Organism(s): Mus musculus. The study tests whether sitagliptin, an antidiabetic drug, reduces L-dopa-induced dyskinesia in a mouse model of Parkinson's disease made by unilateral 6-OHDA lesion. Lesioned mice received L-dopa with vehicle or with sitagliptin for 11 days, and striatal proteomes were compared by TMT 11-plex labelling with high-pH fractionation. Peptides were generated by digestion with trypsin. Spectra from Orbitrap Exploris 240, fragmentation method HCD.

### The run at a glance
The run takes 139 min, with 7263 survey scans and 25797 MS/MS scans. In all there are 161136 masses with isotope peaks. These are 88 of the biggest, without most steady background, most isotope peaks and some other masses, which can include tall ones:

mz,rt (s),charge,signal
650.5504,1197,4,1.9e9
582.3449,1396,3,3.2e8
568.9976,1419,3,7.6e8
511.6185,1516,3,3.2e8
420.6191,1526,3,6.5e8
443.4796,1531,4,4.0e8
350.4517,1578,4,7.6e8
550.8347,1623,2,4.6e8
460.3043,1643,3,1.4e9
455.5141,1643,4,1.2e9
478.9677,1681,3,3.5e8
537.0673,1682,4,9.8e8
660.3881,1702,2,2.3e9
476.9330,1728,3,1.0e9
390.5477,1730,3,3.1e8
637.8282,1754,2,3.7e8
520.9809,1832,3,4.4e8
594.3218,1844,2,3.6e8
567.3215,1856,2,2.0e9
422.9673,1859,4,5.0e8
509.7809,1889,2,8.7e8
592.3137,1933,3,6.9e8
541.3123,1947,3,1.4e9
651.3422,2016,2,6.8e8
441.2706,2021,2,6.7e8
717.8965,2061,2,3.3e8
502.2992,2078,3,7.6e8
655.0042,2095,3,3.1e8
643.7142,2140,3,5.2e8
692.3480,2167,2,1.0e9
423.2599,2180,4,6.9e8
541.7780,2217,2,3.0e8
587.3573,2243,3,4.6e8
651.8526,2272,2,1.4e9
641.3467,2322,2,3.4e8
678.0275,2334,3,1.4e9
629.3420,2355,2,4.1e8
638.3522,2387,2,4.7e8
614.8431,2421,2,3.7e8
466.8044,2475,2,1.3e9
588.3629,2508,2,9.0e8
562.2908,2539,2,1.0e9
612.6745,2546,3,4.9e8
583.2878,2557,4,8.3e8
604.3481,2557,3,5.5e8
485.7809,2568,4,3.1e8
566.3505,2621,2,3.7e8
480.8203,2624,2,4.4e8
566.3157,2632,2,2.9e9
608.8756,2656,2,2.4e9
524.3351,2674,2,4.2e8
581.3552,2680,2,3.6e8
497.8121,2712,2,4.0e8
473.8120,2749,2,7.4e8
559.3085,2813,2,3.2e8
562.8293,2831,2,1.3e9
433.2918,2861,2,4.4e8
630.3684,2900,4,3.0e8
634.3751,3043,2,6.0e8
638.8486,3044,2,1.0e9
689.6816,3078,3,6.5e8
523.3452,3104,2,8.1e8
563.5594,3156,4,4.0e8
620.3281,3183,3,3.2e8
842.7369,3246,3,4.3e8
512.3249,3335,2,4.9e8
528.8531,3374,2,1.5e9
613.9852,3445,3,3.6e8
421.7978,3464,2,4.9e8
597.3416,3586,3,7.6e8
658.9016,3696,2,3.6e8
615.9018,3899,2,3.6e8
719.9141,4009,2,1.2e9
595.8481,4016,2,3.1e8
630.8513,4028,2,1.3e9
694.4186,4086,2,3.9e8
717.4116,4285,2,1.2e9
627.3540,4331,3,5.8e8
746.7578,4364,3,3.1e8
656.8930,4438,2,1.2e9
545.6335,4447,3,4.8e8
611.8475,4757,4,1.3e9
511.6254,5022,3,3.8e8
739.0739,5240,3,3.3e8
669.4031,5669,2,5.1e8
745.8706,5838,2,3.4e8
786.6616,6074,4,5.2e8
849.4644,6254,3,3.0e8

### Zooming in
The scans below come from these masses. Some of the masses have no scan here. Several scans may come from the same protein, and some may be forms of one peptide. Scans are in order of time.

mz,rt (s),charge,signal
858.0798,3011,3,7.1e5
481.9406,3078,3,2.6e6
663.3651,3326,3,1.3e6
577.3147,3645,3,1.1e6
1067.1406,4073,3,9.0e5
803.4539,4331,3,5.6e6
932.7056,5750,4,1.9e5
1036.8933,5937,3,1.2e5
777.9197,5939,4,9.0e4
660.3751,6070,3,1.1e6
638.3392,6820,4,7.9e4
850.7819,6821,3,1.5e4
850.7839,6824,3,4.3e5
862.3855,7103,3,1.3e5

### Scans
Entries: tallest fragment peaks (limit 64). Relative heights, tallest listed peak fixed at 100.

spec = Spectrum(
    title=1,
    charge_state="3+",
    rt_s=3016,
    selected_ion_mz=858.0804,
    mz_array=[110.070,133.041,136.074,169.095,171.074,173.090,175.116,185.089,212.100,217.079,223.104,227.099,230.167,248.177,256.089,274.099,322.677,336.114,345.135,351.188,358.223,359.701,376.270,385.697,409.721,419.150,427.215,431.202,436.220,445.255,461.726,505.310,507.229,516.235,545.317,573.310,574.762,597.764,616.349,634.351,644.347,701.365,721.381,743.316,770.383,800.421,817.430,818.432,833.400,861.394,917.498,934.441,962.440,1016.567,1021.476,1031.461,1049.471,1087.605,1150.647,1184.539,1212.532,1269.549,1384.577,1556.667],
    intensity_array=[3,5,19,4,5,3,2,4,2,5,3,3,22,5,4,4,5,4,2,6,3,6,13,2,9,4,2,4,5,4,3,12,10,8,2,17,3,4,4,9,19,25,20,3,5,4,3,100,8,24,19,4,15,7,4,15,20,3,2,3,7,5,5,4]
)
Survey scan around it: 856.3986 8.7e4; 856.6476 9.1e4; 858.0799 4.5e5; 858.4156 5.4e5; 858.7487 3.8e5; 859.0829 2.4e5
Candidate: [TMT6plex]-GASQAGC[Carbamidomethyl]TSYGDTAVVPSEEK[TMT6plex], 0.99
Assignments: y1 = 376.270, y2 = 505.310, y3 = 634.351, y4 = 721.381, y5 = 818.432, y5^2+ = 409.721, y6 = 917.498, y7 = 1016.567, y8 = 1087.605, b2 = 358.223, b3 = 445.255, b4 = 573.310, b5 = 644.347, b6 = 701.365, b7 = 861.394, b8 = 962.440, b9 = 1049.471, b10 = 1212.532, b11 = 1269.549, b12 = 1384.577, b14 = 1556.667, y5-18 = 800.421, b9-18 = 1031.461, a4 = 545.317, a5 = 616.349, a7 = 833.400, a8 = 934.441, a9 = 1021.476, a10 = 1184.539, TA internal = 173.090, PS internal = 185.089, DT internal = 217.079, GDT-18 internal = 256.089, GDT internal = 274.099, YGD internal = 336.114, GDTA internal = 345.135, imm C(cam) = 133.041, imm Y = 136.074, whole tag = 230.167

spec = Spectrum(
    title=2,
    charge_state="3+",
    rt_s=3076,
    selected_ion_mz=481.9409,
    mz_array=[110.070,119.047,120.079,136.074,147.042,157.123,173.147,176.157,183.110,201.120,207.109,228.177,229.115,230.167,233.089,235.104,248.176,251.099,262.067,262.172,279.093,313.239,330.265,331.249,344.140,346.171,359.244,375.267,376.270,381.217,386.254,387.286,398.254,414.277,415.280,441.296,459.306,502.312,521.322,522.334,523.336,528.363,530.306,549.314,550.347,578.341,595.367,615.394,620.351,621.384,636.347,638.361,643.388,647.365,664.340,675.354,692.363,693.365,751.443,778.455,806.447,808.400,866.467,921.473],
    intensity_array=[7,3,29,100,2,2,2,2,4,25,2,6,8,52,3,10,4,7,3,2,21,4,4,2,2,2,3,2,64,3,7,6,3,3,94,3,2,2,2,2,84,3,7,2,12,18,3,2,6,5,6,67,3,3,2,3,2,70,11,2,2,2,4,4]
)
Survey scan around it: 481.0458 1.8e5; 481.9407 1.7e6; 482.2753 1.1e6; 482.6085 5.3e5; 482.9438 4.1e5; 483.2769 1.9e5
Candidate: [TMT6plex]-SVYGGLN[Deamidated]FK[TMT6plex], 0.98
Assignments: y1 = 376.270, y2 = 523.336, y2^2+ = 262.172, y3 = 638.361, y4 = 751.443, b4 = 636.347, b5 = 693.365, b6 = 806.447, b7 = 921.473, y1-17 = 359.244, y3-18 = 620.351, b2-18 = 398.254, b5-18 = 675.354, a6 = 778.455, LN[Deamidated]-28 internal = 201.120, LN[Deamidated] internal = 229.115, imm F = 120.079, imm Y = 136.074, whole tag = 230.167

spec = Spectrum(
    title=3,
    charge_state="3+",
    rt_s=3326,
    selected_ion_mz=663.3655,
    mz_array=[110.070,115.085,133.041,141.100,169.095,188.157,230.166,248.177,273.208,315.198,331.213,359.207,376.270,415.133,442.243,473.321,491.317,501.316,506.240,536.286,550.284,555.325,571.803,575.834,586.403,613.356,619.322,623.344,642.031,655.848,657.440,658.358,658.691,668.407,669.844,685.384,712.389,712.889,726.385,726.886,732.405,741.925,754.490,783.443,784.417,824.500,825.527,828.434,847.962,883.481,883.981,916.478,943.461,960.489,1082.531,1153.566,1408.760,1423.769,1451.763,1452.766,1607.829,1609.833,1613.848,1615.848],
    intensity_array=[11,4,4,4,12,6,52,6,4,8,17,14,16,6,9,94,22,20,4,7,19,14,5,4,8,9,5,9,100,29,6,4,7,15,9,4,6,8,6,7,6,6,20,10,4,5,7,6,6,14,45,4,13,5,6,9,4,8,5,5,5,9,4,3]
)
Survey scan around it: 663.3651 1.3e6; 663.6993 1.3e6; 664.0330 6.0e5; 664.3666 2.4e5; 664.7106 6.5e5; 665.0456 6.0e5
Candidate: [TMT6plex]-EM[Oxidation]ILC[Carbamidomethyl]DRAPAIPK[TMT6plex], 0.99
Assignments: y1 = 376.270, y2 = 473.321, y3 = 586.403, y4 = 657.440, y5 = 754.490, y6 = 825.527, y7^2+ = 491.317, y10^2+ = 685.384, y11^2+ = 741.925, b1 = 359.207, b2 = 506.240, b3 = 619.322, b4 = 732.405, b2-64 = 442.243, b3-64 = 555.325, b4-64 = 668.407, b5-64 = 828.434, b6-64 = 943.461, b11-64 = 1451.763, a1 = 331.213, precursor-64^3+ = 642.031, imm C(cam) = 133.041, whole tag = 230.166, b11-64 iso1 = 1452.766

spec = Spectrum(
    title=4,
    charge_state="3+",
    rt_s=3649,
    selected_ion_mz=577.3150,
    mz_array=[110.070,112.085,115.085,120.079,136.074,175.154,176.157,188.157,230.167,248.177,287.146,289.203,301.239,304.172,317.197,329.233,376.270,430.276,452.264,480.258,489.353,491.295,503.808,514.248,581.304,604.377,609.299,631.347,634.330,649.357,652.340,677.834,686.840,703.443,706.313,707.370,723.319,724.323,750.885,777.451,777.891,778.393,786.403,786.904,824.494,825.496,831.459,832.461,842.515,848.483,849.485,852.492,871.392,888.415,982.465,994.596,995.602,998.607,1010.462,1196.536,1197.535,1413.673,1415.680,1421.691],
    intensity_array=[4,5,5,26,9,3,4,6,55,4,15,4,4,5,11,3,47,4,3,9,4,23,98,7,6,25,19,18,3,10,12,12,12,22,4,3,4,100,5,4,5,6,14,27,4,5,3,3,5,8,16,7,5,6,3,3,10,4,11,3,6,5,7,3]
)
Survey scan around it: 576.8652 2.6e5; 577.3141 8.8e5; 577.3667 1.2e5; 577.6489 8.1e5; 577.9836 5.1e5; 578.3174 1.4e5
Candidate: [TMT6plex]-SYEDFRVLDK[TMT6plex], 0.99
Assignments: y1 = 376.270, y2 = 491.295, y3 = 604.377, y4 = 703.443, y5^2+ = 430.276, y6^2+ = 503.808, y9^2+ = 707.370, b1 = 317.197, b2 = 480.258, b3 = 609.299, b4 = 724.323, b5 = 871.392, b6^2+ = 514.248, b9^2+ = 677.834, y5-17 = 842.515, b4-18 = 706.313, b6-17 = 1010.462, a1 = 289.203, a2 = 452.264, a3 = 581.304, FR internal = 304.172, imm R-17 = 112.085, imm F = 120.079, imm Y = 136.074, whole tag = 230.167

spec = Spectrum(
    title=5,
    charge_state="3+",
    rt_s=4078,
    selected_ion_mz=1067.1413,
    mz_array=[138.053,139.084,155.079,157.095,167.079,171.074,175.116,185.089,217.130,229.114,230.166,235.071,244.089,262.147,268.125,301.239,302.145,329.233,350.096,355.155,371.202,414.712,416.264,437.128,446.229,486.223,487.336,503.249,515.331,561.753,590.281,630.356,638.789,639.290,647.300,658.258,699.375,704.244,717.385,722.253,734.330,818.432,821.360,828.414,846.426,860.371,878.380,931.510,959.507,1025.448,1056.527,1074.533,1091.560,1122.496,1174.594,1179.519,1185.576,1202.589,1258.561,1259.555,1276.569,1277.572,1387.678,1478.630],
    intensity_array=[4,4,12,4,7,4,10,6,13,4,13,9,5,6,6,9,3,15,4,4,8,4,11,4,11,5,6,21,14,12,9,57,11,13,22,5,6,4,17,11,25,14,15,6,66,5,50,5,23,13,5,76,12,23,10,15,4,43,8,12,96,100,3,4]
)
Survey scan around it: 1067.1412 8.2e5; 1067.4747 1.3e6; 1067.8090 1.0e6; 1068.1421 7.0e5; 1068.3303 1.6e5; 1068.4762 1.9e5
Candidate: [TMT6plex]-VSVDSELDQPSTSM[Oxidation]SDPGPFGSSGSGPSSR, 0.99
Assignments: y1 = 175.116, y2 = 262.147, y4 = 446.229, y5 = 503.249, y6 = 590.281, y7 = 647.300, y8 = 734.330, y9 = 821.360, y10 = 878.380, y11 = 1025.448, y12 = 1122.496, y12^2+ = 561.753, y13 = 1179.519, y14 = 1276.569, y14^2+ = 638.789, y16 = 1478.630, b1 = 329.233, b2 = 416.264, b3 = 515.331, b4 = 630.356, b5 = 717.385, b6 = 846.426, b7 = 959.507, b8 = 1074.533, b9 = 1202.589, y5-17 = 486.223, y10-18 = 860.371, y14-18 = 1258.561, y14-17 = 1259.555, b5-18 = 699.375, b6-18 = 828.414, b8-18 = 1056.527, a1 = 301.239, a3 = 487.336, a6 = 818.432, a7 = 931.510, a9 = 1174.594, PG internal = 155.079, PS-28 internal = 157.095, PS-18 internal = 167.079, PS internal = 185.089, LD internal = 229.114, SM[Oxidation] internal = 235.071, DQ internal = 244.089, GPF internal = 302.145, M[Oxidation]SD internal = 350.096, SM[Oxidation]SD internal = 437.128, whole tag = 230.166, y14^2+ iso1 = 639.290, y14 iso1 = 1277.572

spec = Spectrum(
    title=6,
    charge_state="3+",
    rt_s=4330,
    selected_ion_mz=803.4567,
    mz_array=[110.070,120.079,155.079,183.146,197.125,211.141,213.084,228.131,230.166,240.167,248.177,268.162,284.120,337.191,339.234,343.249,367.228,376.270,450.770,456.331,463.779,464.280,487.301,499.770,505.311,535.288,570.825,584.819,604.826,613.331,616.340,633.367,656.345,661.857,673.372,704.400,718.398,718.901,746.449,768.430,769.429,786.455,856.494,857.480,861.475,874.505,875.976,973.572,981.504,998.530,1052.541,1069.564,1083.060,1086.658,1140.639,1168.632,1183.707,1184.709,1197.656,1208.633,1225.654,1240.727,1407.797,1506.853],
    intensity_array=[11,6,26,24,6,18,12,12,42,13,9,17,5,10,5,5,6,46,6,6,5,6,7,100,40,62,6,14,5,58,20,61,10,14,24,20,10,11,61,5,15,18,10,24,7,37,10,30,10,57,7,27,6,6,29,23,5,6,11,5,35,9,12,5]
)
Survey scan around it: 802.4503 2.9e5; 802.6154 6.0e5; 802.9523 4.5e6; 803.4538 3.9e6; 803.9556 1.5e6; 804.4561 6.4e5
Candidate: [TMT6plex]-RSAELPDAVGPIVQLQEK[TMT6plex], 0.99
Assignments: y1 = 376.270, y2 = 505.311, y3 = 633.367, y4 = 746.449, y5 = 874.505, y6 = 973.572, y7 = 1086.658, y8 = 1183.707, y9 = 1240.727, b4 = 673.372, b4^2+ = 337.191, b5 = 786.455, b7 = 998.530, b7^2+ = 499.770, b8 = 1069.564, b8^2+ = 535.288, b9 = 1168.632, b9^2+ = 584.819, b10 = 1225.654, b10^2+ = 613.331, b11^2+ = 661.857, b12^2+ = 718.398, y2-18 = 487.301, y3-17 = 616.340, y5-18 = 856.494, y5-17 = 857.480, b4-17 = 656.345, b5-17 = 769.429, b7-17 = 981.504, b8-17 = 1052.541, b10-17 = 1208.633, a9 = 1140.639, a10 = 1197.656, GP internal = 155.079, LP-28 internal = 183.146, LP internal = 211.141, PD internal = 213.084, VQ internal = 228.131, GPI internal = 268.162, PDA internal = 284.120, VGPI internal = 367.228, whole tag = 230.166, b12^2+ iso1 = 718.901, y8 iso1 = 1184.709

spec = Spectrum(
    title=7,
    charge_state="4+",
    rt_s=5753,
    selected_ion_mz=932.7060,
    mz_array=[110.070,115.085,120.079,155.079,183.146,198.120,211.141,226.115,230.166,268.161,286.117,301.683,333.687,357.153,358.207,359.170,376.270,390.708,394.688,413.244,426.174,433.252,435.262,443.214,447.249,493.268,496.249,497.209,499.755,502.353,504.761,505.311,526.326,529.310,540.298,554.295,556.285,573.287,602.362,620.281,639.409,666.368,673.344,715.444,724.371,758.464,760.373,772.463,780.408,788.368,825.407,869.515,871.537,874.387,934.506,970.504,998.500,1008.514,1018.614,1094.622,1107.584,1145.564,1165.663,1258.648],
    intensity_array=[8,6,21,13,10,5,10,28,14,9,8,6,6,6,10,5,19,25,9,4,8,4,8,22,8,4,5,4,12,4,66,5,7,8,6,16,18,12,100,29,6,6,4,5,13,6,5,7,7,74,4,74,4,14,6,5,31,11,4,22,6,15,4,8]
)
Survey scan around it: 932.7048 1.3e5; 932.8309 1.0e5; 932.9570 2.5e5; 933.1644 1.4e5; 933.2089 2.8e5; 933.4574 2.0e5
Candidate: [TMT6plex]-AM[Oxidation]GDPAPIFLSDGTAAAQC[Carbamidomethyl]PMGASAPQPGLPEK[TMT6plex], 0.90
Assignments: y1 = 376.270, y2 = 505.311, y3 = 602.362, y3^2+ = 301.683, y4 = 715.444, y5 = 772.463, y6 = 869.515, y6^2+ = 435.262, y8 = 1094.622, y9 = 1165.663, b4 = 620.281, b6 = 788.368, b8 = 998.500, b9 = 1145.564, b10 = 1258.648, b4-64 = 556.285, b6-64 = 724.371, b8-64 = 934.506, a6 = 760.373, a8 = 970.504, PG internal = 155.079, PI-28 internal = 183.146, PQ-28 internal = 198.120, PI internal = 211.141, PQ internal = 226.115, PGL internal = 268.161, PMG internal = 286.117, PMGA internal = 357.153, PIF internal = 358.207, PQPGL internal = 493.268, PIFLSD internal = 673.344, imm F = 120.079, whole tag = 230.166

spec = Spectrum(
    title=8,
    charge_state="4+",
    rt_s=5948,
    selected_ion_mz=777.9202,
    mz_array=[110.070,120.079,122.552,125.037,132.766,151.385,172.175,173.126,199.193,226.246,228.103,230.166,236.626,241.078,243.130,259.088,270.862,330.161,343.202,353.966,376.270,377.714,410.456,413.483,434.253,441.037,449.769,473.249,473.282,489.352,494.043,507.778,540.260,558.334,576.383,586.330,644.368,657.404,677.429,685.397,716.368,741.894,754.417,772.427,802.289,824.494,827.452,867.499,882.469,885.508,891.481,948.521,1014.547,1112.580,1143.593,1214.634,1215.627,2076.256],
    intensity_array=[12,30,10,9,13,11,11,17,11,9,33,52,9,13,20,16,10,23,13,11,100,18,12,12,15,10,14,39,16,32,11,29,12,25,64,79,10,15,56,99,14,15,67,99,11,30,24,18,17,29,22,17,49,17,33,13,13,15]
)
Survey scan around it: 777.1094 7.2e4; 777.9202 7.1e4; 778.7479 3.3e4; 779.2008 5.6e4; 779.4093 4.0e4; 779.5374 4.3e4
Candidate: [TMT6plex]-ENLVSLEEALQNK[TMT6plex]DNEFTSIK[TMT6plex], 0.99
Assignments: y1 = 376.270, y2 = 489.352, y3 = 576.383, y4 = 677.429, y5 = 824.494, y10^2+ = 827.452, y11^2+ = 891.481, y15^2+ = 1112.580, b2 = 473.249, b3 = 586.330, b4 = 685.397, b5 = 772.427, b6 = 885.508, b7 = 1014.547, b8 = 1143.593, b9 = 1214.634, y11-18^2+ = 882.469, b5-18 = 754.417, b6-18 = 867.499, a3 = 558.334, a4 = 657.404, EE-18 internal = 241.078, LE internal = 243.130, EE internal = 259.088, SLE internal = 330.161, K[TMT6plex]D internal = 473.282, K[TMT6plex]DNE internal = 716.368, imm F = 120.079, whole tag = 230.166, b9 iso1 = 1215.627

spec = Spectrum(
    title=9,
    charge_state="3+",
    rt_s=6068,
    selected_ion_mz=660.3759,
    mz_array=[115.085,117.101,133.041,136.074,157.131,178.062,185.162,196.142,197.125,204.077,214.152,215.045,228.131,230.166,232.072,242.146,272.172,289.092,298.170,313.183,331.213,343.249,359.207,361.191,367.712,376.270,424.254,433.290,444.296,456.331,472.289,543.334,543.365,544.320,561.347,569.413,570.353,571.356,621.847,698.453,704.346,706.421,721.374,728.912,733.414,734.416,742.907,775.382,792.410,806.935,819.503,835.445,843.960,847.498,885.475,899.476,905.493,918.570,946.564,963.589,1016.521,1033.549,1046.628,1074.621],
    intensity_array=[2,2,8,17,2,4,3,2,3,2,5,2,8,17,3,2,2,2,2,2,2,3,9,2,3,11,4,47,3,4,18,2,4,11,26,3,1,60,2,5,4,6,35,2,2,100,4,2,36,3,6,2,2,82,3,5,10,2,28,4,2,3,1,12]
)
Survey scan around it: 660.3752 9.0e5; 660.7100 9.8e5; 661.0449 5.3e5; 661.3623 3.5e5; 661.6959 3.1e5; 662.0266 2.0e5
Candidate: [TMT6plex]-ELVYLVQIAC[Carbamidomethyl]QGK[TMT6plex], 0.99
Assignments: y1 = 376.270, y2 = 433.290, y3 = 561.347, y4 = 721.374, y4^2+ = 361.191, y5 = 792.410, y6 = 905.493, y7 = 1033.549, b1 = 359.207, b2 = 472.289, b3 = 571.356, b4 = 734.416, b5 = 847.498, b6 = 946.564, b7 = 1074.621, y3-18 = 543.334, y3-17 = 544.320, y4-17 = 704.346, y5-17 = 775.382, y7-17 = 1016.521, a1 = 331.213, a2 = 444.296, a3 = 543.365, a4 = 706.421, a5 = 819.503, a6 = 918.570, a7 = 1046.628, AC[Carbamidomethyl]-28 internal = 204.077, QI-28 internal = 214.152, VQ internal = 228.131, AC[Carbamidomethyl] internal = 232.072, QI internal = 242.146, C[Carbamidomethyl]Q internal = 289.092, QIA internal = 313.183, imm C(cam) = 133.041, imm Y = 136.074, whole tag = 230.166

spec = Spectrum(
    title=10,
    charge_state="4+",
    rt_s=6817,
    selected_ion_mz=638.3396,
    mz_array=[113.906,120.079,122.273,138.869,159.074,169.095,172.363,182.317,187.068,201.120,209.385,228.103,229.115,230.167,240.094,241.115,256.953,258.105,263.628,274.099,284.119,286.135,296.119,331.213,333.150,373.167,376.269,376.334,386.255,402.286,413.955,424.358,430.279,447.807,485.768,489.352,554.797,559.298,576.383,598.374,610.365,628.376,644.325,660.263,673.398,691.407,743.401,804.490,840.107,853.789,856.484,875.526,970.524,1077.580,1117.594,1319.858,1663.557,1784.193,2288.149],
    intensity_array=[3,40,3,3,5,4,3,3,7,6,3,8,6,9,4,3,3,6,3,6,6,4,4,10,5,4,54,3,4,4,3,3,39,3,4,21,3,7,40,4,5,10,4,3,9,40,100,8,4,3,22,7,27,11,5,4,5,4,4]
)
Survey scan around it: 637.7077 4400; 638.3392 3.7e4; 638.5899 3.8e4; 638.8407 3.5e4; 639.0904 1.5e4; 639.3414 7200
Candidate: [TMT6plex]-TVPTDINFAN[Deamidated]AVSDALDSLK[TMT6plex], 0.85 or something else, 0.15
Assignments: y1 = 376.269, y2 = 489.352, y3 = 576.383, y4 = 691.407, y5 = 804.490, y6 = 875.526, y8 = 1077.580, b1 = 331.213, b2 = 430.279, b4 = 628.376, b5 = 743.401, b6 = 856.484, b7 = 970.524, b8 = 1117.594, y4-18 = 673.398, b4-18 = 610.365, a2 = 402.286, AN[Deamidated]-28 internal = 159.074, AN[Deamidated] internal = 187.068, SL internal = 201.120, DI internal = 229.115, AN[Deamidated]A internal = 258.105, SDA internal = 274.099, N[Deamidated]AV internal = 286.135, NFA internal = 333.150, N[Deamidated]AVS internal = 373.167, imm F = 120.079, whole tag = 230.167

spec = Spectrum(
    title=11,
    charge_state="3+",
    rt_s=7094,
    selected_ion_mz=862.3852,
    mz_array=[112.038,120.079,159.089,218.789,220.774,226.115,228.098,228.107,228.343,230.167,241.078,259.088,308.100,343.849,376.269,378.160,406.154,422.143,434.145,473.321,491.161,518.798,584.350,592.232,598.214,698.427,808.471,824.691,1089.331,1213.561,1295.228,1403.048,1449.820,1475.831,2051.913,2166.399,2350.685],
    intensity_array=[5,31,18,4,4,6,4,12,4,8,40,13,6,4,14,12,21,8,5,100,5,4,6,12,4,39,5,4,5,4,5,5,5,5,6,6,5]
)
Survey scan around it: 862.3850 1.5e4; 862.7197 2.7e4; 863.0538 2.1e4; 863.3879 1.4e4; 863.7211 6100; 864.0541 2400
Candidate: [Acetyl]-SEFWLC[Carbamidomethyl]FNC[Carbamidomethyl]C[Carbamidomethyl]IAEQPQPK[TMT6plex], 0.90
Assignments: y1 = 376.269, y2 = 473.321, y4 = 698.427, b2 = 259.088, b3 = 406.154, b4 = 592.232, y3-17 = 584.350, b2-18 = 241.078, a3 = 378.160, QP internal = 226.115, C[Carbamidomethyl]F internal = 308.100, C[Carbamidomethyl]FN internal = 422.143, C[Carbamidomethyl]C[Carbamidomethyl]I internal = 434.145, imm F = 120.079, imm W = 159.089, whole tag = 230.167

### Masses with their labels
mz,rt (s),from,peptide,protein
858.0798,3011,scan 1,[TMT6plex]-GASQAGC[Carbamidomethyl]TSYGDTAVVPSEEK[TMT6plex],Arhgap32
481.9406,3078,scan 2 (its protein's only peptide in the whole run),[TMT6plex]-SVYGGLN[Deamidated]FK[TMT6plex],Top6bl (rests on one peptide)
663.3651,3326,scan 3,[TMT6plex]-EM[Oxidation]ILC[Carbamidomethyl]DRAPAIPK[TMT6plex],Rb1cc1
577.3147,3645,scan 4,[TMT6plex]-SYEDFRVLDK[TMT6plex],Arhgap32
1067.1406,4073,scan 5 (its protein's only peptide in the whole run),[TMT6plex]-VSVDSELDQPSTSM[Oxidation]SDPGPFGSSGSGPSSR,Rab11fip5 (rests on one peptide)
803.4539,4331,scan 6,[TMT6plex]-RSAELPDAVGPIVQLQEK[TMT6plex],Qki
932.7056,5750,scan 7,[TMT6plex]-AM[Oxidation]GDPAPIFLSDGTAAAQC[Carbamidomethyl]PMGASAPQPGLPEK[TMT6plex],Arhgap32
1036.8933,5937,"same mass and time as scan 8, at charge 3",[TMT6plex]-ENLVSLEEALQNK[TMT6plex]DNEFTSIK[TMT6plex],Rb1cc1
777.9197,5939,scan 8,[TMT6plex]-ENLVSLEEALQNK[TMT6plex]DNEFTSIK[TMT6plex],Rb1cc1
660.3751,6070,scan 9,[TMT6plex]-ELVYLVQIAC[Carbamidomethyl]QGK[TMT6plex],Arhgap32
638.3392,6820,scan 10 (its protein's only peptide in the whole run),[TMT6plex]-TVPTDINFAN[Deamidated]AVSDALDSLK[TMT6plex],Enpp6 (rests on one peptide)
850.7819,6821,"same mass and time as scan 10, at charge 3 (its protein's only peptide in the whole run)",[TMT6plex]-TVPTDINFAN[Deamidated]AVSDALDSLK[TMT6plex],Enpp6 (rests on one peptide)
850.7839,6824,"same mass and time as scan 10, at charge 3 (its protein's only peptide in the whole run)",[TMT6plex]-TVPTDINFAN[Deamidated]AVSDALDSLK[TMT6plex],Enpp6 (rests on one peptide)
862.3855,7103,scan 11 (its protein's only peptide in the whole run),[Acetyl]-SEFWLC[Carbamidomethyl]FNC[Carbamidomethyl]C[Carbamidomethyl]IAEQPQPK[TMT6plex],Cdc42se2 (rests on one peptide)

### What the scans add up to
- Scans 1, 4, 7 and 9: 4 peptides of Rho GTPase-activating protein 32 (Arhgap32, Q811P8). These scans cover residues 153-165, 172-181, 1065-1085 and 1357-1389 of its 2089 residues.
- Scans 3 and 8: 2 peptides of RB1-inducible coiled-coil protein 1 (Rb1cc1, Q9ESK9). These scans cover residues 77-89 and 896-916 of its 1588 residues.